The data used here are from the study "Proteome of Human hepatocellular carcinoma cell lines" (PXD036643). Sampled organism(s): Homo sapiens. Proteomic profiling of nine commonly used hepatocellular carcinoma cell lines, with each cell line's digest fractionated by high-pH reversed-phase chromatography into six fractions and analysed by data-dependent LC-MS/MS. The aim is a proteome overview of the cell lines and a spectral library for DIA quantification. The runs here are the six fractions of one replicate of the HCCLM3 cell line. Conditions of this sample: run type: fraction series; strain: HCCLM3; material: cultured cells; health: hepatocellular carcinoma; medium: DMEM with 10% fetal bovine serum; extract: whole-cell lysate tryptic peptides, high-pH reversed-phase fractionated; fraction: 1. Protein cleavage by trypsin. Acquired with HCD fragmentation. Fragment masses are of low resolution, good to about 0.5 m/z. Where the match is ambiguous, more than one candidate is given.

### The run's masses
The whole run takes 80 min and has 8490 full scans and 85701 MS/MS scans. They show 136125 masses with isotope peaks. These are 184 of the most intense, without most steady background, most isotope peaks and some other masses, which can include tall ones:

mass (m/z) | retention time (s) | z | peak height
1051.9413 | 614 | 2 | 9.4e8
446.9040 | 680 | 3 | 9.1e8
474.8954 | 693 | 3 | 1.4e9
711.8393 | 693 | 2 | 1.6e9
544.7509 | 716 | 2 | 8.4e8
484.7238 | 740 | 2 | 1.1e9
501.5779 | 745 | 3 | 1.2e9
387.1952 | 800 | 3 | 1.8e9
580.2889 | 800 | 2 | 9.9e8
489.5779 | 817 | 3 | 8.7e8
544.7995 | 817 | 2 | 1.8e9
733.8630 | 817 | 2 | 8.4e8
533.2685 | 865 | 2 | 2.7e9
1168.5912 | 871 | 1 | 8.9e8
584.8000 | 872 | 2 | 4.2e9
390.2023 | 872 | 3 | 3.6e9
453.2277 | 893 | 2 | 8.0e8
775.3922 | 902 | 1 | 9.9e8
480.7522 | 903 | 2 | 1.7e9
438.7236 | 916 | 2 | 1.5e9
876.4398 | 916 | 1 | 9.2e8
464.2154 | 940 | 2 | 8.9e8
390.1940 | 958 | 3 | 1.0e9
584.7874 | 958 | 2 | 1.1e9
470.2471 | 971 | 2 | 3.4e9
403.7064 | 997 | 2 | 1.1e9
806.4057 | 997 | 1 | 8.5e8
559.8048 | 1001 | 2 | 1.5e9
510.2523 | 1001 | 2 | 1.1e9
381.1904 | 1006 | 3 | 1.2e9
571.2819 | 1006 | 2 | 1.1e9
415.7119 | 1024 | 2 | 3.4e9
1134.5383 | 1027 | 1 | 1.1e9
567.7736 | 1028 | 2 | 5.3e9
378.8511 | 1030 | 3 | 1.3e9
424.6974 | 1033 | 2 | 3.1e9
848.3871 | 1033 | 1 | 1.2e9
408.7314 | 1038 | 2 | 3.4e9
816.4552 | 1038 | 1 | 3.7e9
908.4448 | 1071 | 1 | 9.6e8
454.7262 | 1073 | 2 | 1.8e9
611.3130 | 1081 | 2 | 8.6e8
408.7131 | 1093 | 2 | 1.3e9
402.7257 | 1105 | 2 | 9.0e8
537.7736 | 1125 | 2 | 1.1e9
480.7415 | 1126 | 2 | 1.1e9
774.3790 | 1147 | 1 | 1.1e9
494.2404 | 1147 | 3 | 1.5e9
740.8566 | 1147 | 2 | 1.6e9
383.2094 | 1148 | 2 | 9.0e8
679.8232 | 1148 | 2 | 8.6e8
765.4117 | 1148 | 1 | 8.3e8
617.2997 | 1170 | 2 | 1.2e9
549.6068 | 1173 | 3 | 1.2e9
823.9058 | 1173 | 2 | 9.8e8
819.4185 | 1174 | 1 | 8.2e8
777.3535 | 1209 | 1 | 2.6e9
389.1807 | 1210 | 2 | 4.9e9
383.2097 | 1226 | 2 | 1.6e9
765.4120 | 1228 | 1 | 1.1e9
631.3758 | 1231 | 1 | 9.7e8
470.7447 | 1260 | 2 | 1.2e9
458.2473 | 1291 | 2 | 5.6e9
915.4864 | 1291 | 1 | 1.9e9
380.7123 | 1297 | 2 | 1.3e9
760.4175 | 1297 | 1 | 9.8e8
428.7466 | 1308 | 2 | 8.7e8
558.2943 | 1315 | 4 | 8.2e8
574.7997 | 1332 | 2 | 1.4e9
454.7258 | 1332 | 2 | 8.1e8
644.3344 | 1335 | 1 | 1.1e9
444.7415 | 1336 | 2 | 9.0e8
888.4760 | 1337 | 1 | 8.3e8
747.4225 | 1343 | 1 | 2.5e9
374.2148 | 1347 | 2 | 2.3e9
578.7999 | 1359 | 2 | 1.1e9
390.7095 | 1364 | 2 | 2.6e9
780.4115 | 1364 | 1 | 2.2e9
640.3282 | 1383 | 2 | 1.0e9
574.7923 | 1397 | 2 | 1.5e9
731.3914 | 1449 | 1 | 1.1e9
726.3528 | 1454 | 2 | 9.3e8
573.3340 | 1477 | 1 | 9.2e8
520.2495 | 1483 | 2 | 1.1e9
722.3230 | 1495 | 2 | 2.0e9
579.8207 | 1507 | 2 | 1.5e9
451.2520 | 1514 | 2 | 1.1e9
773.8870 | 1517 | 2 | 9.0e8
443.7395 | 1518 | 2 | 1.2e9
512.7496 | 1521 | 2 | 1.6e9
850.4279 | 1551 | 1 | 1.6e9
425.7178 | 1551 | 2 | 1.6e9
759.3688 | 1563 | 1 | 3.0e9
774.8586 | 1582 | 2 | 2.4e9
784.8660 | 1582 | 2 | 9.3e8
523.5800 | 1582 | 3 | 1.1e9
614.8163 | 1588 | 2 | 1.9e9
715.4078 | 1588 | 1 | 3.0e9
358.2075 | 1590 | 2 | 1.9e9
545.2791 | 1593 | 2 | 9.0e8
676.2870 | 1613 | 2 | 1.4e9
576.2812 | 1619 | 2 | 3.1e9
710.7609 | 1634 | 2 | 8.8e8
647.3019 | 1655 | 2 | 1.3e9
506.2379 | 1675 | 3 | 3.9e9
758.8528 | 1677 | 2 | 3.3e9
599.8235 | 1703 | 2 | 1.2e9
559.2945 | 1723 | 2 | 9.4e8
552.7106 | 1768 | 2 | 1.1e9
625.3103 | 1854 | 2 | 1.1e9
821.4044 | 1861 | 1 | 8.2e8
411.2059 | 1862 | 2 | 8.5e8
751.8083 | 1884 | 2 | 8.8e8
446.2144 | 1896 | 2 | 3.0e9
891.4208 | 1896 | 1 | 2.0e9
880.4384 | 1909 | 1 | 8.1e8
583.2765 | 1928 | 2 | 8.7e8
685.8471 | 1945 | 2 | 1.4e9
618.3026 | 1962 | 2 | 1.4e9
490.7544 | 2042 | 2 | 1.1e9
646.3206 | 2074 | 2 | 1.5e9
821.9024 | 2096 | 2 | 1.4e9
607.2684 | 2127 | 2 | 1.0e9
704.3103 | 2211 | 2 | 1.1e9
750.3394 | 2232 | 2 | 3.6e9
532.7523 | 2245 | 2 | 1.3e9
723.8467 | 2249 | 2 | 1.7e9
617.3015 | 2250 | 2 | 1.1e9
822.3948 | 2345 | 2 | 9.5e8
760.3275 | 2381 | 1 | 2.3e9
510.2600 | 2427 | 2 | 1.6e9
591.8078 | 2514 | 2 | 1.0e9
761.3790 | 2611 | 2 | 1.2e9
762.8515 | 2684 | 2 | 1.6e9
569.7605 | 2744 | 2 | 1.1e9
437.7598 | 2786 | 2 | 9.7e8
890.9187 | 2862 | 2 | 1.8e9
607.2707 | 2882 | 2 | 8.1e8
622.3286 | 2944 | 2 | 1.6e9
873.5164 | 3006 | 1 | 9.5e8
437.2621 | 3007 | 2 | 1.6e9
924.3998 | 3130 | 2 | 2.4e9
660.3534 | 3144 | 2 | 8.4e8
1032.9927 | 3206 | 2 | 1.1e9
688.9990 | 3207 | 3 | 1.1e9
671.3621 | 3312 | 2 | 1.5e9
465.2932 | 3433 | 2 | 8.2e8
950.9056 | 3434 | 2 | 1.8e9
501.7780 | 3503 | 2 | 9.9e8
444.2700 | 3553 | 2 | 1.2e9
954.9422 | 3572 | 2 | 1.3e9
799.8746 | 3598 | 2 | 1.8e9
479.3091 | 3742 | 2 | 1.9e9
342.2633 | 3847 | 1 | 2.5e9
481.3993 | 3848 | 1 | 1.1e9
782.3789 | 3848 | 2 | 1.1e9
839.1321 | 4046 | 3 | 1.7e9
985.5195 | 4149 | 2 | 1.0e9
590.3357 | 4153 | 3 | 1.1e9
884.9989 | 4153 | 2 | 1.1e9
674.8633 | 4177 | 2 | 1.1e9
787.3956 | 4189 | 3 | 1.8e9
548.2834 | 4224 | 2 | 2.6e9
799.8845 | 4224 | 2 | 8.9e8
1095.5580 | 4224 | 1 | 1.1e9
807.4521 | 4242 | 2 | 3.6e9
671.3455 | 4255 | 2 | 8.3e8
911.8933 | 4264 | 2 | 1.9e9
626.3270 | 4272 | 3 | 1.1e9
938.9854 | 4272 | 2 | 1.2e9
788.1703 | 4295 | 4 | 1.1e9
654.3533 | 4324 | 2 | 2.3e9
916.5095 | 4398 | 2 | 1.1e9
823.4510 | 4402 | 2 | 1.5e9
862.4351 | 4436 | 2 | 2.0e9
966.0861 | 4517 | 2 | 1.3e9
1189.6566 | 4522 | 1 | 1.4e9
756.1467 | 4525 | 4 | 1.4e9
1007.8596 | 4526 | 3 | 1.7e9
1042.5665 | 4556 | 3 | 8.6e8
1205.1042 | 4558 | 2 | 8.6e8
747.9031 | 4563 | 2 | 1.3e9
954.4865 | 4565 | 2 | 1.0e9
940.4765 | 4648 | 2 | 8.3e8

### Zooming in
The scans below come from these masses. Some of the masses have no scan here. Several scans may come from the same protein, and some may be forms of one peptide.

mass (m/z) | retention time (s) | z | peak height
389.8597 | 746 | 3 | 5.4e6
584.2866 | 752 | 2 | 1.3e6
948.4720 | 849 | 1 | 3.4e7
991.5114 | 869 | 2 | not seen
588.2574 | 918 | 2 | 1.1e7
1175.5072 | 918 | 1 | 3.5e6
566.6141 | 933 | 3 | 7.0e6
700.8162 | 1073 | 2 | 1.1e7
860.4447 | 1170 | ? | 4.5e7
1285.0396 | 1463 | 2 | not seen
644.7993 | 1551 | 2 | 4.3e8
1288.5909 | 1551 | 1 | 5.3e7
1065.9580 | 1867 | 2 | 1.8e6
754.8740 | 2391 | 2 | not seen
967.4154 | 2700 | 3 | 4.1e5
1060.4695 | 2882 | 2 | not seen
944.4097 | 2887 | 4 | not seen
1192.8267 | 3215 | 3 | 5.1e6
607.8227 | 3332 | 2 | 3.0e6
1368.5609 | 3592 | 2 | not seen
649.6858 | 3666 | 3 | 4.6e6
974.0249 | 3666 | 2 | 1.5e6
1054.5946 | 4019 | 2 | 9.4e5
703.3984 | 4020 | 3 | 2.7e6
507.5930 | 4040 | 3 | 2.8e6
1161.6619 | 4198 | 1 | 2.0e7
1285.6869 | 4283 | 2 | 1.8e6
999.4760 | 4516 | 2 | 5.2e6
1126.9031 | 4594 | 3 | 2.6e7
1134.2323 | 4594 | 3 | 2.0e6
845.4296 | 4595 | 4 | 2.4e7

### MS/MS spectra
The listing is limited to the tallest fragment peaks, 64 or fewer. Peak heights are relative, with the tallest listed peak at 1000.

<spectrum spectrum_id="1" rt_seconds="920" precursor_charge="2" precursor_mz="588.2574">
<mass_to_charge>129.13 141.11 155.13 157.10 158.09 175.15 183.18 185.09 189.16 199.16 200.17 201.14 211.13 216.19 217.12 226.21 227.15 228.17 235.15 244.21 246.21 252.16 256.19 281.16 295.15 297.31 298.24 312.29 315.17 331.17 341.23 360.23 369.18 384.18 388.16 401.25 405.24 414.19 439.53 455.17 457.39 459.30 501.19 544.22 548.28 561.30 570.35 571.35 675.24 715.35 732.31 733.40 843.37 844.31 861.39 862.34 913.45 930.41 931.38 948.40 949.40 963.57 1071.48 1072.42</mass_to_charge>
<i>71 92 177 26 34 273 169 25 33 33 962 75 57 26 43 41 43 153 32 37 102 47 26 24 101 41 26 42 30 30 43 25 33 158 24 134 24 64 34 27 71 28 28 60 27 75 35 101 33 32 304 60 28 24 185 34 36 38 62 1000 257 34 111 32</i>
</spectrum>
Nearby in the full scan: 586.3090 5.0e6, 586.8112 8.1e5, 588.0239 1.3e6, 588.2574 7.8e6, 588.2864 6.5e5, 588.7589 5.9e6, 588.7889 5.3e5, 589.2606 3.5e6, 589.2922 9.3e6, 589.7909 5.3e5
Explained peaks:
157.10: y1-H2O
158.09: y1-NH3
175.15: y1
200.17: a2
211.13: b2-NH3
228.17: b2
297.31: b3-H2O
315.17: b3
384.18: y3-NH3
401.25: y3
501.19: b5
544.22: y4-NH3
561.30: y4
675.24: y5
715.35: y6-NH3
732.31: y6
733.40: y6 13C
843.37: y7-H2O
861.39: y7
862.34: y7 13C
930.41: y8-H2O
931.38: y8-NH3
948.40: y8
949.40: y8 13C
Assignment: NISEGNC[Carbamidomethyl]PER (confidence 99%)
Source protein: Poly(rC)-binding protein 1 (PCBP1, Q15365) (or a close relative)

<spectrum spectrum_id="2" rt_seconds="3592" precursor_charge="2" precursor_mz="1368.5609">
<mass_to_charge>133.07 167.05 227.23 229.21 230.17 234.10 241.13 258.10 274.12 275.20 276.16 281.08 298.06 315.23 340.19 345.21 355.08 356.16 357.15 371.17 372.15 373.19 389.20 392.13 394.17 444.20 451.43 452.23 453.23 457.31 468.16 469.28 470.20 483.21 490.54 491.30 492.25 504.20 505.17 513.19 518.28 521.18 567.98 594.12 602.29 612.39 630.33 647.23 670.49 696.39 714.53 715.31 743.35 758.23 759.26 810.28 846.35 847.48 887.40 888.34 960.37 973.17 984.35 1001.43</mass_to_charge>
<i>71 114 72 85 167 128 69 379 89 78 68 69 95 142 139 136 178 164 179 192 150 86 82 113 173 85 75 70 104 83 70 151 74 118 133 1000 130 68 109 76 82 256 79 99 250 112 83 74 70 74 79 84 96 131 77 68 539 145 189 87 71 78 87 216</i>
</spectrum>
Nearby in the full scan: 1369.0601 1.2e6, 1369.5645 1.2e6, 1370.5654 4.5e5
Explained peaks:
234.10: y2
241.13: b2-H2O
298.06: b3-H2O
345.21: a4
355.08: b4-H2O
394.17: y3
491.30: y4
492.25: y4 13C
602.29: a6 or y5-H2O
630.33: b6
715.31: a7
743.35: b7
846.35: y7
847.48: y7 13C
960.37: y8
Assignment: EEGGPC[Carbamidomethyl]LFPGSDSWQENPEEPC[Carbamidomethyl]SK (confidence 90%)
Source protein: E3 ubiquitin-protein ligase RNF213 (RNF213, Q63HN8)

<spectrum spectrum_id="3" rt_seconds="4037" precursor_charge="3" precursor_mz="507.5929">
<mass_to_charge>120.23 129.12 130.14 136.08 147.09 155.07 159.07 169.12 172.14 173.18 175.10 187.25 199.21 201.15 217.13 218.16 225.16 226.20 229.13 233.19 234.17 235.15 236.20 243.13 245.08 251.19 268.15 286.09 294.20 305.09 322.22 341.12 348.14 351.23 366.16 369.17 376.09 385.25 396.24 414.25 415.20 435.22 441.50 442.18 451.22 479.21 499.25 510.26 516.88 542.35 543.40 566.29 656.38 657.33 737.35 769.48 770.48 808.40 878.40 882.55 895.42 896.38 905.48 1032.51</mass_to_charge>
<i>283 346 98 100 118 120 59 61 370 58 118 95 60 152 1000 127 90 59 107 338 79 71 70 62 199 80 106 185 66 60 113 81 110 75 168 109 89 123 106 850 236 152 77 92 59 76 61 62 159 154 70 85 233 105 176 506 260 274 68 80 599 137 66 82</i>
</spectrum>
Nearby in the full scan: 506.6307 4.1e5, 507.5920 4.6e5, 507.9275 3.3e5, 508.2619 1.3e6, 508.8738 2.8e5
Explained peaks:
175.10: y1
233.19: a2
243.13: b2-H2O
305.09: y2-NH3
322.22: y2
348.14: a3 or b6-H2O(2+)
369.17: y6(2+)
376.09: b3
435.22: y3
516.88: y9(2+)
566.29: y4
737.35: y6
808.40: y7
878.40: y8-NH3
895.42: y8
896.38: y8 13C
1032.51: y9
Assignment: FIDLHSAGNMLFR (confidence 99%)
Source protein: E3 ubiquitin-protein ligase RNF213 (RNF213, Q63HN8)

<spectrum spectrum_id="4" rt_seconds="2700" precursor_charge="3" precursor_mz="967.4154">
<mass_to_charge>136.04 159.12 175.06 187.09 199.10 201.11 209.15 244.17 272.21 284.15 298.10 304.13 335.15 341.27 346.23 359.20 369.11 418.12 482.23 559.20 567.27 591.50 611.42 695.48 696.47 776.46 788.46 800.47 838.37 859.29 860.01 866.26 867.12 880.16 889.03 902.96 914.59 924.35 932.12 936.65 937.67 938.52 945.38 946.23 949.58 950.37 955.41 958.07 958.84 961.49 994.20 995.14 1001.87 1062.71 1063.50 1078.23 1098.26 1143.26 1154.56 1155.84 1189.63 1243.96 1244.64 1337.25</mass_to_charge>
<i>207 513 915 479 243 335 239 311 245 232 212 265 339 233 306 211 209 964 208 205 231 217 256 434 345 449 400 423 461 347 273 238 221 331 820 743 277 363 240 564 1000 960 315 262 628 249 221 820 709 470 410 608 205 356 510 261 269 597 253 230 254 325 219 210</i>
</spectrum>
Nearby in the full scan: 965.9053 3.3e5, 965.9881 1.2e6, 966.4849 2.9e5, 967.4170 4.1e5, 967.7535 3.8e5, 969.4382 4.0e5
Explained peaks:
159.12: imm W
175.06: y1
199.10: a2
209.15: b2-H2O
284.15: b3
304.13: y2
418.12: y3
482.23: b5-H2O
559.20: y14(3+)
695.48: y12(2+)
788.46: y13(2+)
800.47: y7
838.37: y14(2+)
866.26: b23(3+)
924.35: y24(3+)
937.67: y16(2+)
994.20: y17(2+)
1063.50: y18(2+)
1143.26: y19(2+)
1154.56: y10-H2O
1243.96: y21(2+)
1337.25: y23(2+)
Assignment: EPGESDC[Carbamidomethyl]HLAEVWC[Carbamidomethyl]GSERPVADNER with an M+1 precursor (confidence 99%)
Source protein: Apoptosis-stimulating of p53 protein 2 (TP53BP2, Q13625)

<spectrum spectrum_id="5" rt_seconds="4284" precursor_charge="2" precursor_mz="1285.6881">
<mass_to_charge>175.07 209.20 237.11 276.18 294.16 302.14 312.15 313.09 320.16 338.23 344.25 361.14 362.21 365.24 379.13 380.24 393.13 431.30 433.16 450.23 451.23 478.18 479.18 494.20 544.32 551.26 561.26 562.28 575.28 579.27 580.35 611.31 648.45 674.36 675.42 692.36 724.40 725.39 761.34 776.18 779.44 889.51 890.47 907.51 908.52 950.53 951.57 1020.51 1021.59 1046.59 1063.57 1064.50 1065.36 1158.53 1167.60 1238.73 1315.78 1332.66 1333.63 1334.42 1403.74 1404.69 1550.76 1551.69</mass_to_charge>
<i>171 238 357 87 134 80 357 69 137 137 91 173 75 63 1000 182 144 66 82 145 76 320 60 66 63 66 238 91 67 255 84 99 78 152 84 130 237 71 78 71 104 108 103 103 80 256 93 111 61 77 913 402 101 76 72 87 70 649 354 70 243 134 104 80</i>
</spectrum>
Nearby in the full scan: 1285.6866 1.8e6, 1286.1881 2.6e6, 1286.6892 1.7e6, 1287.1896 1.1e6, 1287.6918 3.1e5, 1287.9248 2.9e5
Explained peaks:
175.07: y1
294.16: y2-H2O
312.15: y2
361.14: b3-H2O
379.13: b3
380.24: b3 13C
450.23: a4
478.18: b4
479.18: b4 13C
551.26: a5
561.26: b5-H2O
579.27: b5
580.35: b5 13C
611.31: y5
674.36: b6-H2O
692.36: b6
724.40: y6
725.39: y6 13C
761.34: b7-H2O
779.44: b7
889.51: b8-H2O
907.51: b8
950.53: y8
951.57: y8 13C
1020.51: b9
1021.59: b9 13C
1046.59: y9-NH3
1063.57: y9
1064.50: y9 13C
1167.60: b10
1238.73: b11
1332.66: y12
1333.63: y12 13C
1403.74: y13
1404.69: y13 13C
1550.76: y14
1551.69: y14 13C
Assignment: LQHVTISQLFAPGDLPELGLEHR (confidence 99%)
Source protein: E3 ubiquitin-protein ligase RNF213 (RNF213, Q63HN8)

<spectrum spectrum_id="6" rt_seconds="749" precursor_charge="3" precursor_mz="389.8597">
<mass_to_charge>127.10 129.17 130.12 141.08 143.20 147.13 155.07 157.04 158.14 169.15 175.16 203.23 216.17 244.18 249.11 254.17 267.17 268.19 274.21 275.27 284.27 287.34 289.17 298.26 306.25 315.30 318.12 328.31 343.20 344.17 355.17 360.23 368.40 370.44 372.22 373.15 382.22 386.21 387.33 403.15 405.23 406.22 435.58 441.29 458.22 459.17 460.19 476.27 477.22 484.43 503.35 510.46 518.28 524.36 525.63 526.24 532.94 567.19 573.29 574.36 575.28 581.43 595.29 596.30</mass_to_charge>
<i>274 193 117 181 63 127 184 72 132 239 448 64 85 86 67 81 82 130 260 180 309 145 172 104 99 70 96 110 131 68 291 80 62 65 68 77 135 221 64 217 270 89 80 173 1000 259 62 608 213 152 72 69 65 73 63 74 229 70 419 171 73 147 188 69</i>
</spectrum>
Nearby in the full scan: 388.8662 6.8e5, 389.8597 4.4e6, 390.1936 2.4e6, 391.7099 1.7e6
Explained peaks:
129.17: a1
158.14: y1-NH3
175.16: y1
287.34: y5(2+)
289.17: y2-NH3 or b5-H2O(2+)
298.26: b5(2+)
306.25: y2
343.20: b3
382.22: b7(2+)
405.23: y3
406.22: y3 13C
458.22: b4
459.17: b4 13C
476.27: y4
477.22: y4 13C
573.29: y5
574.36: y5 13C
595.29: b5
596.30: b5 13C
Assignment: RGEDHPAVMR (confidence 99%)
Source protein: HIRA-interacting protein 3 (HIRIP3, Q9BW71)

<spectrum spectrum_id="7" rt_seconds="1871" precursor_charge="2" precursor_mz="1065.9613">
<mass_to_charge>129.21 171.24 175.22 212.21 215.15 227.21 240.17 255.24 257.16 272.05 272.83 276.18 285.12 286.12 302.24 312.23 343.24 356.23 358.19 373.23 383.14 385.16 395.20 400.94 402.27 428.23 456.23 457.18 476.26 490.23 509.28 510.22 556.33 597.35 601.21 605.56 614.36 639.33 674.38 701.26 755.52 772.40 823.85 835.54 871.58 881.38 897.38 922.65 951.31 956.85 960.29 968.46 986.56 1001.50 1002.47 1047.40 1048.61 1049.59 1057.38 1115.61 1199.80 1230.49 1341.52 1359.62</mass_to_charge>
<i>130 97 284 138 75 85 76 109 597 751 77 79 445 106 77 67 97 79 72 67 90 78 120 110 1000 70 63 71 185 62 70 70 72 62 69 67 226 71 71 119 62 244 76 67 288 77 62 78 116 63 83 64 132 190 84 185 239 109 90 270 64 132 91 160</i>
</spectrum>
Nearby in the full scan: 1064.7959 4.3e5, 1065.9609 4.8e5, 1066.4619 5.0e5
Explained peaks:
175.22: y1
215.15: y2-NH3
257.16: a2
285.12: b2
395.20: b3-H2O
402.27: y4
597.35: y6-NH3
614.36: y6
639.33: b5-H2O
701.26: y7
772.40: b6 or y8
871.58: y9
968.46: y10-H2O
986.56: y10
1115.61: y11
1230.49: y12
1341.52: b11-H2O
1359.62: y13
Assignment: HFKDEDEDEDVASPDGLGR (confidence 99%)
Source protein: Zinc finger and BTB domain-containing protein 7A (ZBTB7A, O95365)

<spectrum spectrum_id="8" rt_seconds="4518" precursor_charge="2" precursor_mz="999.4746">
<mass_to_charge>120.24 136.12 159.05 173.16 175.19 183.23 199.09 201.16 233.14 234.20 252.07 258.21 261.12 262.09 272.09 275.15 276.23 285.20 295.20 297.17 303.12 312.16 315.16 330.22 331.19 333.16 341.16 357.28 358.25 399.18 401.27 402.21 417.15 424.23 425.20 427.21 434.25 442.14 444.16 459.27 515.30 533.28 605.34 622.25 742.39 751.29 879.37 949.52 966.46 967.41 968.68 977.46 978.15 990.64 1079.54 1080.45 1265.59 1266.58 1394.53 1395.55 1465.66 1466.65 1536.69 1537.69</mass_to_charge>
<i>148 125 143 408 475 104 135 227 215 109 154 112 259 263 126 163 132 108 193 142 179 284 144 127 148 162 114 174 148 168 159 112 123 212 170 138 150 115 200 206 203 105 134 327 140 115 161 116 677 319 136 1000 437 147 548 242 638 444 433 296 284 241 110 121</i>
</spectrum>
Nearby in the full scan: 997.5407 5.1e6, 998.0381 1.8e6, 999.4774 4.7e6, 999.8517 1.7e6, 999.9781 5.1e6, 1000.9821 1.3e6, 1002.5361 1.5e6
Explained peaks:
136.12: imm Y
159.05: imm W
173.16: a2
175.19: y1
183.23: b2-H2O
201.16: b2
258.21: b3
295.20: y2-NH3
297.17: b4-H2O
312.16: y2
315.16: b4
434.25: a5
442.14: y3-NH3
444.16: b5-H2O
459.27: y3
515.30: b6-H2O
533.28: b6
605.34: y4-NH3
622.25: y4
751.29: y5
879.37: y6
966.46: y7
967.41: y7 13C
990.64: prec-H2O(2+)
1079.54: y8
1080.45: y8 13C
1265.59: y9
1266.58: y9 13C
1394.53: y10
1395.55: y10 13C
1465.66: y11
1466.65: y11 13C
1536.69: y12
1537.69: y12 13C
Assignment: SLGGFAAEWLSQEYFHR (confidence 99%)
Source protein: E3 ubiquitin-protein ligase RNF213 (RNF213, Q63HN8)

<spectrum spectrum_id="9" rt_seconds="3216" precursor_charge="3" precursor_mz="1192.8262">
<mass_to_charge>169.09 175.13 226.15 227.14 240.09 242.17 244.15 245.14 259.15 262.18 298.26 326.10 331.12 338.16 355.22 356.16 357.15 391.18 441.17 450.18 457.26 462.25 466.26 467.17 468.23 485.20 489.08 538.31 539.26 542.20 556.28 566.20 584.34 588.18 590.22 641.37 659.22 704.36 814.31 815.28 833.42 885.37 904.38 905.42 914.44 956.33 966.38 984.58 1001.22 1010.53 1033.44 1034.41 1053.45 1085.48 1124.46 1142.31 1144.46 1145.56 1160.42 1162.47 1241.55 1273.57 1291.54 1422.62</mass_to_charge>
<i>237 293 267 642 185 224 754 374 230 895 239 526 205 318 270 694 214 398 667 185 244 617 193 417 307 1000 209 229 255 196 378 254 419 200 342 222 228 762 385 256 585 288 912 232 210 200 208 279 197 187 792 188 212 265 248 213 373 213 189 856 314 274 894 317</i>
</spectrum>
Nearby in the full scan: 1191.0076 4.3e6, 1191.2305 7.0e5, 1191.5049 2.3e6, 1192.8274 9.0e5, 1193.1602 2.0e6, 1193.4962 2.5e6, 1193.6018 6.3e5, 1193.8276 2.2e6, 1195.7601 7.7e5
Explained peaks:
175.13: y1
242.17: b2-NH3
259.15: b2
262.18: y2
338.16: b3-H2O
356.16: b3
357.15: b3 13C
391.18: y3
450.18: b9(2+)
462.25: y4
467.17: b4-H2O
485.20: b4
566.20: b5-H2O
584.34: b5
590.22: y5
704.36: y6
833.42: y7
904.38: y8
905.42: y8 13C
956.33: b10 or b20(2+)
1033.44: y9
1034.41: y9 13C
1053.45: b11-H2O
1124.46: b12-H2O
1162.47: y10
1241.55: b13
1273.57: y11-H2O
1291.54: y11
1422.62: y12
Assignment: Q[Deamidated]EPEVNGGSGDAVPSGNEVSENMEEEAENQAESR (confidence 70%); alternatively QEPEVN[Deamidated]GGSGDAVPSGNEVSENMEEEAENQAESR (confidence 30%)
Same sequence; the site is what is uncertain.
Source protein: Nuclear autoantigenic sperm protein (NASP, P49321)

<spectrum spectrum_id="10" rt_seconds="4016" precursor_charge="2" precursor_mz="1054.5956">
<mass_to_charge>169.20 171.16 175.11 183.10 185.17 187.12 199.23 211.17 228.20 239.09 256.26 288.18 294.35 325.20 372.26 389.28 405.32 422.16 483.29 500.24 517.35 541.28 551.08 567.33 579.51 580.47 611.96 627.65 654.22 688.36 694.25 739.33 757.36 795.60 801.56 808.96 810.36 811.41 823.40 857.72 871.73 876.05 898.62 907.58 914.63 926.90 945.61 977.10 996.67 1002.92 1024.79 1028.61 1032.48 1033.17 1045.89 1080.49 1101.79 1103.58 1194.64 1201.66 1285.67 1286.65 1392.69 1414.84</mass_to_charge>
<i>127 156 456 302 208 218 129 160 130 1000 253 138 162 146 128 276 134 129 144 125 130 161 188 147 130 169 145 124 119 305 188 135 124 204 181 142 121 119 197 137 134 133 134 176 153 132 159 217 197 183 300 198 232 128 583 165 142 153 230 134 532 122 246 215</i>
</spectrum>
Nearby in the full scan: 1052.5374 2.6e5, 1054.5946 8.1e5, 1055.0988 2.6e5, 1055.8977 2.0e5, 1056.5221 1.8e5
Explained peaks:
175.11: y1
228.20: a2
239.09: b2-NH3
256.26: b2
288.18: y2
325.20: a3
372.26: y3-NH3
389.28: y3
500.24: y4-H2O
580.47: b5
688.36: y6
801.56: y7
823.40: b7
914.63: y8
1028.61: y9
1045.89: prec-H2O(2+)
1080.49: b10
1194.64: b11
1285.67: y12
1286.65: y12 13C
1414.84: y13
Assignment: VRPLNNEGSLNLLGLETIR (confidence 99%)
Source protein: Serine/threonine-protein kinase MRCK alpha (CDC42BPA, Q5VT25)

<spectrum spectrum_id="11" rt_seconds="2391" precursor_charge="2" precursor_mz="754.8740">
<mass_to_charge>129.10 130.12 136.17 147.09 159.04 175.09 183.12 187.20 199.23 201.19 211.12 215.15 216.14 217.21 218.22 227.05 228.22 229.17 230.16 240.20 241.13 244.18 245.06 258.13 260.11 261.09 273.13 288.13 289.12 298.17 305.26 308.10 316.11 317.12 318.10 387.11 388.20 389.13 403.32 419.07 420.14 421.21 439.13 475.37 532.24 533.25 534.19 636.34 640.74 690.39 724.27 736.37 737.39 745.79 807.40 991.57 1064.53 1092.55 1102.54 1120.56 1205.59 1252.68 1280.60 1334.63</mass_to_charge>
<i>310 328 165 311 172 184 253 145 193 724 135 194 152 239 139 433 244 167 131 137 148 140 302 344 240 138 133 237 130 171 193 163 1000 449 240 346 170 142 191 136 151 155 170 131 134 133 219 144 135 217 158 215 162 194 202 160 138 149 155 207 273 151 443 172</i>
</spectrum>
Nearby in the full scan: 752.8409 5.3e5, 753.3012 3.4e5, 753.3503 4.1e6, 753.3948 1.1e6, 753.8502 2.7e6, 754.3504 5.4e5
Explained peaks:
129.10: y1-H2O
147.09: y1
201.19: a2
211.12: b2-H2O
258.13: y2-H2O
288.13: a3
298.17: b3-H2O
316.11: b3
640.74: y11(2+)
690.39: y12(2+)
724.27: b6
745.79: prec-H2O(2+)
1064.53: y9
1102.54: b10-H2O
1120.56: b10
1280.60: y11
Assignment: EVSEEQPVVTLEK with a sodium ion in place of a proton (+21.982 Da) (unlocalised) (confidence 90%)
Source protein: Nuclear autoantigenic sperm protein (NASP, P49321)

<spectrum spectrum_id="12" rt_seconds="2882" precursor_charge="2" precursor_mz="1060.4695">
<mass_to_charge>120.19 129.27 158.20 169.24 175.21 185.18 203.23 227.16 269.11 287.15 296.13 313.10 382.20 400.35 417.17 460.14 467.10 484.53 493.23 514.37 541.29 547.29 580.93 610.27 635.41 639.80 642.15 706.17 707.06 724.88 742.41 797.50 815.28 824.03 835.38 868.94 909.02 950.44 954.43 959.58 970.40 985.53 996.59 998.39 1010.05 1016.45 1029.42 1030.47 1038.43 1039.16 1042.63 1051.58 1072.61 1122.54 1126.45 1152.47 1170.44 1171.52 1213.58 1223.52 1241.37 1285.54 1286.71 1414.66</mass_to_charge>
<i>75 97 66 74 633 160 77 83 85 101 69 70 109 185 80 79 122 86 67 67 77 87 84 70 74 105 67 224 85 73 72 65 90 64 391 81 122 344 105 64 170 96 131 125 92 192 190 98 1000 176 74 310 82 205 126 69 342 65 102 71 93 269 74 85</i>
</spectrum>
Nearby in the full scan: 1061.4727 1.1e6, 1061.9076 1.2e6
Explained peaks: nothing assigned
Assignment: unknown

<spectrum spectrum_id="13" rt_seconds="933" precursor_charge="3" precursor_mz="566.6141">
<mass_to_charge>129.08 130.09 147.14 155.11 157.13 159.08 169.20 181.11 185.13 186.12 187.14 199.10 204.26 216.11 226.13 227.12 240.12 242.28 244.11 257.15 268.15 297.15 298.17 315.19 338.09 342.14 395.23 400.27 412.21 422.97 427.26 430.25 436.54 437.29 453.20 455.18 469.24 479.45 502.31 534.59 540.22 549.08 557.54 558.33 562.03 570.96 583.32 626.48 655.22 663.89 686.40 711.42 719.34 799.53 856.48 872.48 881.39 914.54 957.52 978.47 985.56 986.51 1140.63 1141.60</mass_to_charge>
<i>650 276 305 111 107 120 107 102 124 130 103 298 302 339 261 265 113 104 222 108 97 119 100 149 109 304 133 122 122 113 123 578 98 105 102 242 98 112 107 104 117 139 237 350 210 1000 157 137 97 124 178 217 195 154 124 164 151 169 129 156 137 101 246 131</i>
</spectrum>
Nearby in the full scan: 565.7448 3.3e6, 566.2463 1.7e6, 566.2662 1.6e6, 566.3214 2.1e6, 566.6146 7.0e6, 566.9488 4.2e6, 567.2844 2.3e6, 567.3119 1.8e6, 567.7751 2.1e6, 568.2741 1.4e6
Explained peaks:
129.08: y1-H2O
147.14: y1
186.12: y2-H2O
204.26: y2
216.11: a2
226.13: b2-H2O
227.12: b2-NH3
244.11: b2
315.19: y3-H2O
400.27: y7(2+)
412.21: b4-NH3 or y4-H2O
430.25: y4
540.22: b5-H2O
558.33: y5
562.03: b10-H2O(2+) or y10-H2O(2+)
570.96: y10(2+) or b10(2+)
655.22: b6
663.89: y12(2+)
686.40: y6
799.53: y7
881.39: b8-H2O
914.54: y8
1140.63: y10 or b10
Assignment: NEQGEPEDLKKPEGK (confidence 99%)
Source protein: E3 ubiquitin-protein ligase RNF213 (RNF213, Q63HN8)

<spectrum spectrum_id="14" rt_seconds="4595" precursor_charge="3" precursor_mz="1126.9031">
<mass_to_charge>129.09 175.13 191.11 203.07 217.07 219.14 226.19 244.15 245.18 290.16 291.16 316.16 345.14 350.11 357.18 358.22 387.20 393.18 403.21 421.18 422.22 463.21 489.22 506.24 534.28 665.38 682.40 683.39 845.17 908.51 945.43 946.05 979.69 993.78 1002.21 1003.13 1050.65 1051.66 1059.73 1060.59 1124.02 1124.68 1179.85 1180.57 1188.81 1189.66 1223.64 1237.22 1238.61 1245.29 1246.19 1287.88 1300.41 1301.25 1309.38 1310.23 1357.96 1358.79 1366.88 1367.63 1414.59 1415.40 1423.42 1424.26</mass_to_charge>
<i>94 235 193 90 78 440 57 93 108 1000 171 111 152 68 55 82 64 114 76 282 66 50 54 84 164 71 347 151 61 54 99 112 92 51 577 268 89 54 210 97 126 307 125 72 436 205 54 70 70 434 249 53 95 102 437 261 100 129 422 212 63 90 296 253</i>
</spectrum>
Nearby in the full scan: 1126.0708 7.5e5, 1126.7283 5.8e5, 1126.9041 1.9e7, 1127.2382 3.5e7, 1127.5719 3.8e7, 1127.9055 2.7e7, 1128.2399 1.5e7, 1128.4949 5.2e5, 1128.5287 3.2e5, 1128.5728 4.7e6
Explained peaks:
175.13: y1
191.11: a2
219.14: b2
290.16: b3
393.18: a4
403.21: b4-H2O
421.18: b4
422.22: b4 13C
463.21: y8(2+)
506.24: a5
534.28: b5
665.38: y6-NH3
682.40: y6
683.39: y6 13C
845.17: y16(2+)
908.51: y8-NH3
945.43: y18(2+)
1002.21: y19(2+)
1050.65: y10-NH3 or y20-H2O(2+)
1059.73: y20(2+)
1124.02: y21(2+)
1188.81: y22(2+)
1238.61: y12-NH3
1245.29: y23(2+)
1300.41: y24-H2O(2+)
1309.38: y24(2+)
1366.88: y25(2+)
1423.42: y26(2+)
Assignment: AFAMIIDKLEEDINSSMTNSTAASRPPVTLR (confidence 99%)
Source protein: Poly(rC)-binding protein 1 (PCBP1, Q15365)

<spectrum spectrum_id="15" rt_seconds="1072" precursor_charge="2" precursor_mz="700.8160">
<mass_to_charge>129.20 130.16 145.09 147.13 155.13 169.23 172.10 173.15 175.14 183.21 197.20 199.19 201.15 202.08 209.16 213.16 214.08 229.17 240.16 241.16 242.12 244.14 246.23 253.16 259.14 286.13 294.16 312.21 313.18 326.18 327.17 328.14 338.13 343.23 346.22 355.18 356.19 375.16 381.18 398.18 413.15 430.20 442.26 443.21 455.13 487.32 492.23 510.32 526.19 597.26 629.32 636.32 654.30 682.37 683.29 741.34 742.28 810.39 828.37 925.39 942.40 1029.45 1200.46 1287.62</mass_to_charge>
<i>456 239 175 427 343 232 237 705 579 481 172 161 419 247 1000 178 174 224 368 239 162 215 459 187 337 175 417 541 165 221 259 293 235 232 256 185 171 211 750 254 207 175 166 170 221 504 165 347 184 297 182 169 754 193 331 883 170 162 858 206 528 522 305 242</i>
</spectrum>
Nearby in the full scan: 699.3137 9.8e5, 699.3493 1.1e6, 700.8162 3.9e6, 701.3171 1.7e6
Explained peaks:
147.13: y1
173.15: a2
201.15: b2
240.16: b3-H2O
294.16: y2
355.18: b4-NH3
381.18: y3
442.26: b5-NH3
492.23: y4-H2O
510.32: y4
597.26: y5
636.32: y6-H2O
654.30: y6
741.34: y7
742.28: y7 13C
810.39: y8-H2O
828.37: y8
925.39: y9-NH3
942.40: y9
1029.45: y10
1200.46: y12
1287.62: y13
Assignment: LSGNSNSSGSESFK (confidence 99%)
Source protein: Protein SCAF11 (SCAF11, Q99590)

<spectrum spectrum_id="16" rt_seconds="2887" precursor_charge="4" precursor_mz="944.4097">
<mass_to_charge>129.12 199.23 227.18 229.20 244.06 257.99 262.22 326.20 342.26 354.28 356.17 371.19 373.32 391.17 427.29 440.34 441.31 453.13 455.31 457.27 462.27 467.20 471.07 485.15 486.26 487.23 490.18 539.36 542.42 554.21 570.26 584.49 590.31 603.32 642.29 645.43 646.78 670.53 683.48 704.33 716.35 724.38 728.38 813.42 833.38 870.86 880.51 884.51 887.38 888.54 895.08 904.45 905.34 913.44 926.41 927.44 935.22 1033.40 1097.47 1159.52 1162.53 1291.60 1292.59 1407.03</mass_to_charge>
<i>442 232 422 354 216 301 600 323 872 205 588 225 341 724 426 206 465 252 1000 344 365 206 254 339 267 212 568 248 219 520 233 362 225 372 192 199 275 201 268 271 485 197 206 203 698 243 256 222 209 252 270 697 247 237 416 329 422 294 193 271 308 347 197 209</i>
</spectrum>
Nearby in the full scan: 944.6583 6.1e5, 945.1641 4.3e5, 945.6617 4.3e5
Explained peaks:
229.20: b4(2+)
262.22: y2
342.26: b6(2+)
391.17: y3
457.27: b4
462.27: y4
554.21: b5
590.31: y5
683.48: b6
704.33: y6
833.38: y7
887.38: y8-NH3
904.45: y8
905.34: y8 13C
926.41: y16(2+)
1033.40: y9
1097.47: b11
1159.52: y21-H2O(2+)
1162.53: y10
1291.60: y11
1292.59: y11 13C
Assignment: AKQEPEVNGGSGDAVPSGNEVSENMEEEAENQAESR (confidence 90%)
Source protein: Nuclear autoantigenic sperm protein (NASP, P49321)

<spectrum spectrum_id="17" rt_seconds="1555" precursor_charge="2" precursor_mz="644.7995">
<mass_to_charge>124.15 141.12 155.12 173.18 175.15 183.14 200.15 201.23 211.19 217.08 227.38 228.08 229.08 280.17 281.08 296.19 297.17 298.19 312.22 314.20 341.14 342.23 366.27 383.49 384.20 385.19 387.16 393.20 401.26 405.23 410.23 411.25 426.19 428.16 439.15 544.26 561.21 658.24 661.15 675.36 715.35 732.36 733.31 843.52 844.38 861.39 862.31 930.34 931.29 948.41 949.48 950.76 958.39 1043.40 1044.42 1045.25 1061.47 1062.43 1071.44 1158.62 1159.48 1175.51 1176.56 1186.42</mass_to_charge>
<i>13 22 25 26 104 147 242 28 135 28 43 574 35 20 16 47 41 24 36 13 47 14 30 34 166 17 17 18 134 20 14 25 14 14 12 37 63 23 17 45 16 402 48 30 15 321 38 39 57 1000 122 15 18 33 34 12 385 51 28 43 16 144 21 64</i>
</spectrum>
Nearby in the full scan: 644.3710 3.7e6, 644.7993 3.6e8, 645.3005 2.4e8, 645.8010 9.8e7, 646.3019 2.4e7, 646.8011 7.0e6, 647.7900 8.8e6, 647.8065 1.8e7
Relative to scan 1, the neutral mass is about 113.08 Da heavier. The peaks in common include that scan's y1, y3, y4, y5, y6, y7 and y8. Shifted by that mass: scan 1's b2 to 341.14 (b3 here).
Explained peaks:
175.15: y1
200.15: a2
211.19: b2-NH3
228.08: b2
341.14: b3
384.20: y3-NH3
385.19: y3-NH3 13C
401.26: y3
410.23: b4-H2O
411.25: b4-NH3
544.26: y4-NH3
561.21: y4
658.24: y5-NH3
675.36: y5
732.36: y6
733.31: y6 13C
861.39: y7
862.31: y7 13C
930.34: y8-H2O
931.29: y8-NH3
948.41: y8
949.48: y8 13C
1043.40: y9-H2O
1044.42: y9-NH3
1045.25: y9-NH3 13C
1061.47: y9
1062.43: y9 13C
1175.51: y10
1176.56: y10 13C
Assignment: INISEGNC[Carbamidomethyl]PER (confidence 99%)
Source protein: Poly(rC)-binding protein 1 (PCBP1, Q15365) (or a close relative)

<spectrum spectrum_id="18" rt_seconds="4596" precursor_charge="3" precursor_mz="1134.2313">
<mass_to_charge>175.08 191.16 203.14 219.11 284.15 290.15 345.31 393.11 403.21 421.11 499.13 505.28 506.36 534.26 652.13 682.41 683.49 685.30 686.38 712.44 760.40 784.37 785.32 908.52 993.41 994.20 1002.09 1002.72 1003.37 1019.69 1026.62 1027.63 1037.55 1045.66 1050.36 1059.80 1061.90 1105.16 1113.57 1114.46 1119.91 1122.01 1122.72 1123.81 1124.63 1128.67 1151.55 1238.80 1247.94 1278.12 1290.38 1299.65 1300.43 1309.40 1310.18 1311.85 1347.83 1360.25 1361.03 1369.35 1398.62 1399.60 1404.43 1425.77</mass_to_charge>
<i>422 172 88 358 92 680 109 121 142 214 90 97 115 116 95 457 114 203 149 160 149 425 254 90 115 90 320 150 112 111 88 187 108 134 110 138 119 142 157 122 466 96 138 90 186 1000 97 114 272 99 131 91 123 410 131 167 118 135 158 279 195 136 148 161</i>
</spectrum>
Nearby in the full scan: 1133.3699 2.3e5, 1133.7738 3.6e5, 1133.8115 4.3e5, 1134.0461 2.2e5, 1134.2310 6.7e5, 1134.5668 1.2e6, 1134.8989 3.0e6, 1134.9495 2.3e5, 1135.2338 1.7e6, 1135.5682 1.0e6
Explained peaks:
175.08: y1
191.16: a2
219.11: b2
290.15: b3
403.21: b4-H2O
421.11: b4
534.26: b5
682.41: y6
683.49: y6 13C
784.37: b7
785.32: b7 13C
908.52: y8-NH3
1002.09: y19(2+)
1059.80: y20(2+)
1238.80: b23(2+)
1309.40: y24(2+)
1360.25: b25(2+)
1398.62: b12
1399.60: b12 13C
Assignment: AFAMIIDKLEEDINSSMTNSTAASRPPVTLR with a sodium ion in place of a proton (+21.982 Da); the site is not settled (confidence 40%); alternatively other (confidence 60%)
Source protein: Poly(rC)-binding protein 1 (PCBP1, Q15365), if the peptide is right

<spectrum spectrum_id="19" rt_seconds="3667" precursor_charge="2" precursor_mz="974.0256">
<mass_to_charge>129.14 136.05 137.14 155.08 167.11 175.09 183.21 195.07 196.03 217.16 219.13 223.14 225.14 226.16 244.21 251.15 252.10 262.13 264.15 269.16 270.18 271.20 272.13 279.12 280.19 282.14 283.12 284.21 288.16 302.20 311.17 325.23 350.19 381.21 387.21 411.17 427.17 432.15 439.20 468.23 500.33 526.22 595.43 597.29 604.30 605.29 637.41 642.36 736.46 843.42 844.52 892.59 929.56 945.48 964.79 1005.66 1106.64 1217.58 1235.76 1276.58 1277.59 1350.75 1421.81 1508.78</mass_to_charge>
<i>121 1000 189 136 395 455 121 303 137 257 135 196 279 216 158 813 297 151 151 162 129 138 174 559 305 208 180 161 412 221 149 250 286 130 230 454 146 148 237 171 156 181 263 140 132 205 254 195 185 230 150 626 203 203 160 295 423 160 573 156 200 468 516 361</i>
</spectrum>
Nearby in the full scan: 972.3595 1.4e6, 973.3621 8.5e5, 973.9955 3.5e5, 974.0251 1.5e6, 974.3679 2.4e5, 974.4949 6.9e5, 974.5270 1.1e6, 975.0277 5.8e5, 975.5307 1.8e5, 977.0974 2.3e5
Explained peaks:
175.09: y1
217.16: a2
271.20: y2-NH3
288.16: y2
302.20: b3
387.21: y3
411.17: a4
439.20: b4
500.33: y4
526.22: b5
597.29: b6
637.41: y5
736.46: y6
892.59: y8
1005.66: y9
1106.64: y10
1235.76: y11
1350.75: y12
1421.81: y13
1508.78: y14
Assignment: MLGHSADETIGVVHLVLR (confidence 99%)
Source protein: E3 ubiquitin-protein ligase RNF213 (RNF213, Q63HN8)

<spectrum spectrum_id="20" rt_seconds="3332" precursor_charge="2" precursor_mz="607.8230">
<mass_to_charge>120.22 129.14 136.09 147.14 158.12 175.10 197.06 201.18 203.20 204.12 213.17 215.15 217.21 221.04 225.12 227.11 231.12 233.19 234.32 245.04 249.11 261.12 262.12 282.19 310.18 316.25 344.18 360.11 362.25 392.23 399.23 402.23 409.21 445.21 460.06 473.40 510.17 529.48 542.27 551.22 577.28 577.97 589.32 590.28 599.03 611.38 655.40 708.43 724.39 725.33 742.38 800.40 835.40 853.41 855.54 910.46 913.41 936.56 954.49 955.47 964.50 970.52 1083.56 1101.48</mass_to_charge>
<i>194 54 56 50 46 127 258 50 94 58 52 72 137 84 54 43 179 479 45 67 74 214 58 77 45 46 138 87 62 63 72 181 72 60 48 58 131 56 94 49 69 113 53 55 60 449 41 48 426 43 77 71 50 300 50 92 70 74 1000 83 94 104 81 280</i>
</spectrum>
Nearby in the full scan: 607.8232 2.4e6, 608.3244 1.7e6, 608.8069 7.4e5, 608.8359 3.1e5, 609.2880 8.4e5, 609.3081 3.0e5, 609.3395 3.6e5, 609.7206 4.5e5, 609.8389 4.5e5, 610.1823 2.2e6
Explained peaks:
120.22: imm F
158.12: y1-NH3
175.10: y1
233.19: a2
245.04: y2-NH3
261.12: b2
262.12: y2
344.18: b3-H2O
362.25: b3
392.23: y3-NH3
409.21: y3
510.17: y4
542.27: y9-H2O(2+)
551.22: y9(2+)
611.38: y5
724.39: y6
725.33: y6 13C
835.40: y7-H2O
853.41: y7
954.49: y8
955.47: y8 13C
1083.56: y9-H2O
1101.48: y9
Assignment: IFTEITTFSR (confidence 99%)
Source protein: E3 ubiquitin-protein ligase RNF213 (RNF213, Q63HN8)

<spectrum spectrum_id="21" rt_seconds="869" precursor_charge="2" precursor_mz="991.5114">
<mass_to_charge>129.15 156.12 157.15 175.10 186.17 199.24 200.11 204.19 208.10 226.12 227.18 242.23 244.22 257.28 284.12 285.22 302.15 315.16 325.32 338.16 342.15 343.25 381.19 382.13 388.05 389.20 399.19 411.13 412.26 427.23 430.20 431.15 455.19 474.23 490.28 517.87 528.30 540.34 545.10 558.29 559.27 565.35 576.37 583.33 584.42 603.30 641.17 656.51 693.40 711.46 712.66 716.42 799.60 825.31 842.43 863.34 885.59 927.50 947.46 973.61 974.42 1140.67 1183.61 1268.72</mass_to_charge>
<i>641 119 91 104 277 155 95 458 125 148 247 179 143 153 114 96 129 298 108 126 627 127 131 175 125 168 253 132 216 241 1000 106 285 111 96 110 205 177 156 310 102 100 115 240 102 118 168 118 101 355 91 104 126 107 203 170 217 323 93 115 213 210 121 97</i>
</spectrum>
Against scan 13, this peptide measures about 284.19 Da heavier. The peaks in common include that scan's y2, y4, y5 and y7. Moved by the same mass: scan 13's b2 to 528.30 (b5 here).
Explained peaks:
129.15: a2
157.15: b2
186.17: y2-H2O
204.19: y2
257.28: a3
285.22: b3
315.16: y3-H2O
381.19: b4-H2O
382.13: b4-NH3
399.19: b4
412.26: y4-H2O
430.20: y4
431.15: y4 13C
528.30: b5
540.34: y5-H2O
558.29: y5
559.27: y5 13C
656.51: b6
799.60: y7
825.31: b8-NH3
842.43: b8
1140.67: y10
1183.61: b11
Assignment: VGKNEQGEPEDLKKPEGK (confidence 99%)
Source protein: E3 ubiquitin-protein ligase RNF213 (RNF213, Q63HN8)

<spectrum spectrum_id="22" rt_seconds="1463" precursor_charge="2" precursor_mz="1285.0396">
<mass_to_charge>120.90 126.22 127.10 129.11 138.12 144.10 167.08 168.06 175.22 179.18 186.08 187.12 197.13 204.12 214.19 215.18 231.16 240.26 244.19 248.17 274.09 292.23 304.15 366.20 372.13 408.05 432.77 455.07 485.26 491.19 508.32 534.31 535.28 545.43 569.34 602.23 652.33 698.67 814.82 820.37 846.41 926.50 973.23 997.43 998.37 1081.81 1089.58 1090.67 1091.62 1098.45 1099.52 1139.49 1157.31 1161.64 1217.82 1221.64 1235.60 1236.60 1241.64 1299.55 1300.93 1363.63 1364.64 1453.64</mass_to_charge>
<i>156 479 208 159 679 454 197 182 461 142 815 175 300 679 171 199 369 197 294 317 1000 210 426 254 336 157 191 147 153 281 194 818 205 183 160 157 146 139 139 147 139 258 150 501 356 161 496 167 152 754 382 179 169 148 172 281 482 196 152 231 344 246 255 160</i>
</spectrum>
Explained peaks:
175.22: y1
248.17: b2
304.15: y2
491.19: b4
534.31: y4
535.28: y4 13C
602.23: b5-NH3
926.50: y7
997.43: y8
998.37: y8 13C
1098.45: y9
1099.52: y9 13C
1161.64: y19(2+)
1235.60: y10
1236.60: y10 13C
1241.64: y20(2+)
1363.63: y11
1364.64: y11 13C
1453.64: b12-H2O
Assignment: SC[Carbamidomethyl]NEQIEESEKHTANYDTEER (confidence 99%)
Source protein: Protein SCAF11 (SCAF11, Q99590)

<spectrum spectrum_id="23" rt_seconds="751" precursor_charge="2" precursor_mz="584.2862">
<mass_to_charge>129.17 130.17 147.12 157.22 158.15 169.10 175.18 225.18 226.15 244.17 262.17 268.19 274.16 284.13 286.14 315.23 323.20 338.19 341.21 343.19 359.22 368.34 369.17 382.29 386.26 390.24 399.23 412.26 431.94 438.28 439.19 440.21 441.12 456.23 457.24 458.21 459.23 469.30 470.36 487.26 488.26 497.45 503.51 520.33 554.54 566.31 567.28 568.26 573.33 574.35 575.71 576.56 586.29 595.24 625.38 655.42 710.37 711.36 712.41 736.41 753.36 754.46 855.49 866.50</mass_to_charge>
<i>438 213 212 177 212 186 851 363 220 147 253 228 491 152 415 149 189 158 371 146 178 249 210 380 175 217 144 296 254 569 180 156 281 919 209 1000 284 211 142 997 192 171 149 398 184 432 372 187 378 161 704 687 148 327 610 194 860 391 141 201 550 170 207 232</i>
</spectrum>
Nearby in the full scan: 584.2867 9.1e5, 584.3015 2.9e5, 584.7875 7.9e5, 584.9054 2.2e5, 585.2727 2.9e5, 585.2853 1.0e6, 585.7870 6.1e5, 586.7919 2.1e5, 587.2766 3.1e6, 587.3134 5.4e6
The same neutral mass as scan 6, at another charge and at about the same time. Recurring here: that scan's b3, b4, b5, b7(2+), y1 and y5.
Explained peaks:
129.17: a1
157.22: y1-H2O
175.18: y1
315.23: a3
343.19: b3
382.29: b7(2+)
441.12: b4-NH3
458.21: b4
573.33: y5
574.35: y5 13C
595.24: b5
710.37: y6
711.36: y6 13C
Assignment: RGEDHPAVMR (confidence 99%)
Source protein: HIRA-interacting protein 3 (HIRIP3, Q9BW71)

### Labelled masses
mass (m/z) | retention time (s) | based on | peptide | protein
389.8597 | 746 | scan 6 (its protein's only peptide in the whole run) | RGEDHPAVMR | HIRIP3 (rests on one peptide)
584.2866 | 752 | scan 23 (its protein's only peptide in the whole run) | RGEDHPAVMR | HIRIP3 (rests on one peptide)
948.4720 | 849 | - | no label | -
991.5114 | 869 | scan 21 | VGKNEQGEPEDLKKPEGK | RNF213
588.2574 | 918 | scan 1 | NISEGNC[Carbamidomethyl]PER | PCBP1 (or a close relative)
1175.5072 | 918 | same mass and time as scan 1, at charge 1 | NISEGNC[Carbamidomethyl]PER | PCBP1 (or a close relative)
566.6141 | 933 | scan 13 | NEQGEPEDLKKPEGK | RNF213
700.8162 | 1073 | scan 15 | LSGNSNSSGSESFK | SCAF11
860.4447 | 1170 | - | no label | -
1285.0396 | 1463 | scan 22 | SC[Carbamidomethyl]NEQIEESEKHTANYDTEER | SCAF11
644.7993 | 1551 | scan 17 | INISEGNC[Carbamidomethyl]PER | PCBP1 (or a close relative)
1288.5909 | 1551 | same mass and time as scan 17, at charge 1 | INISEGNC[Carbamidomethyl]PER | PCBP1 (or a close relative)
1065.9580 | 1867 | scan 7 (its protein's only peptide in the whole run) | HFKDEDEDEDVASPDGLGR | ZBTB7A (rests on one peptide)
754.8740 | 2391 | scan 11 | EVSEEQPVVTLEK plus a sodium ion in place of a proton (+21.982 Da), site not determined | NASP
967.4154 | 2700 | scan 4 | EPGESDC[Carbamidomethyl]HLAEVWC[Carbamidomethyl]GSERPVADNER with an M+1 precursor | TP53BP2
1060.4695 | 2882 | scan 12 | no label | -
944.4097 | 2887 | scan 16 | AKQEPEVNGGSGDAVPSGNEVSENMEEEAENQAESR | NASP
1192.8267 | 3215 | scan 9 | Q[Deamidated]EPEVNGGSGDAVPSGNEVSENMEEEAENQAESR (site uncertain) | NASP
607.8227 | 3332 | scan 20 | IFTEITTFSR | RNF213
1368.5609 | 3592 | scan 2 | EEGGPC[Carbamidomethyl]LFPGSDSWQENPEEPC[Carbamidomethyl]SK | RNF213
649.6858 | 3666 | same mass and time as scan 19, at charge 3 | MLGHSADETIGVVHLVLR | RNF213
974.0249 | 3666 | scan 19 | MLGHSADETIGVVHLVLR | RNF213
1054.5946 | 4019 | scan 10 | VRPLNNEGSLNLLGLETIR | CDC42BPA
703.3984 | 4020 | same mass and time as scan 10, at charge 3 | VRPLNNEGSLNLLGLETIR | CDC42BPA
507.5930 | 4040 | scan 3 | FIDLHSAGNMLFR | RNF213
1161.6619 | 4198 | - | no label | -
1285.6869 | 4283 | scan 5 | LQHVTISQLFAPGDLPELGLEHR | RNF213
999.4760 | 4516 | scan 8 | SLGGFAAEWLSQEYFHR | RNF213
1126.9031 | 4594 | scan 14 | AFAMIIDKLEEDINSSMTNSTAASRPPVTLR | PCBP1
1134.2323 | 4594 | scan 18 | AFAMIIDKLEEDINSSMTNSTAASRPPVTLR with a sodium ion in place of a proton (+21.982 Da) (unlocalised) (only a guess) | PCBP1, if the peptide is right
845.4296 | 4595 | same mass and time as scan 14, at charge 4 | AFAMIIDKLEEDINSSMTNSTAASRPPVTLR | PCBP1

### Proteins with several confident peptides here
- Scans 1, 14 and 17: 3 peptides of Poly(rC)-binding protein 1 (PCBP1, Q15365). These scans cover residues 47-57 and 71-101 of its 356 residues. 2 of the peptides could also come from a close relative. Scan 18 may belong here too.
- Scans 2, 3, 5, 8, 13, 19, 20 and 21: 8 peptides of E3 ubiquitin-protein ligase RNF213 (RNF213, Q63HN8). These scans cover residues 57-80, 328-345, 1623-1635, 3274-3290, 3314-3323, 3458-3480 and 4630-4647 of its 5207 residues.
- Scans 9, 11 and 16: 3 peptides of Nuclear autoantigenic sperm protein (NASP, P49321). These scans cover residues 276-288 and 735-770 of its 788 residues.
- Scans 15 and 22: 2 peptides of Protein SCAF11 (SCAF11, Q99590). These scans cover residues 449-469 and 1103-1116 of its 1463 residues.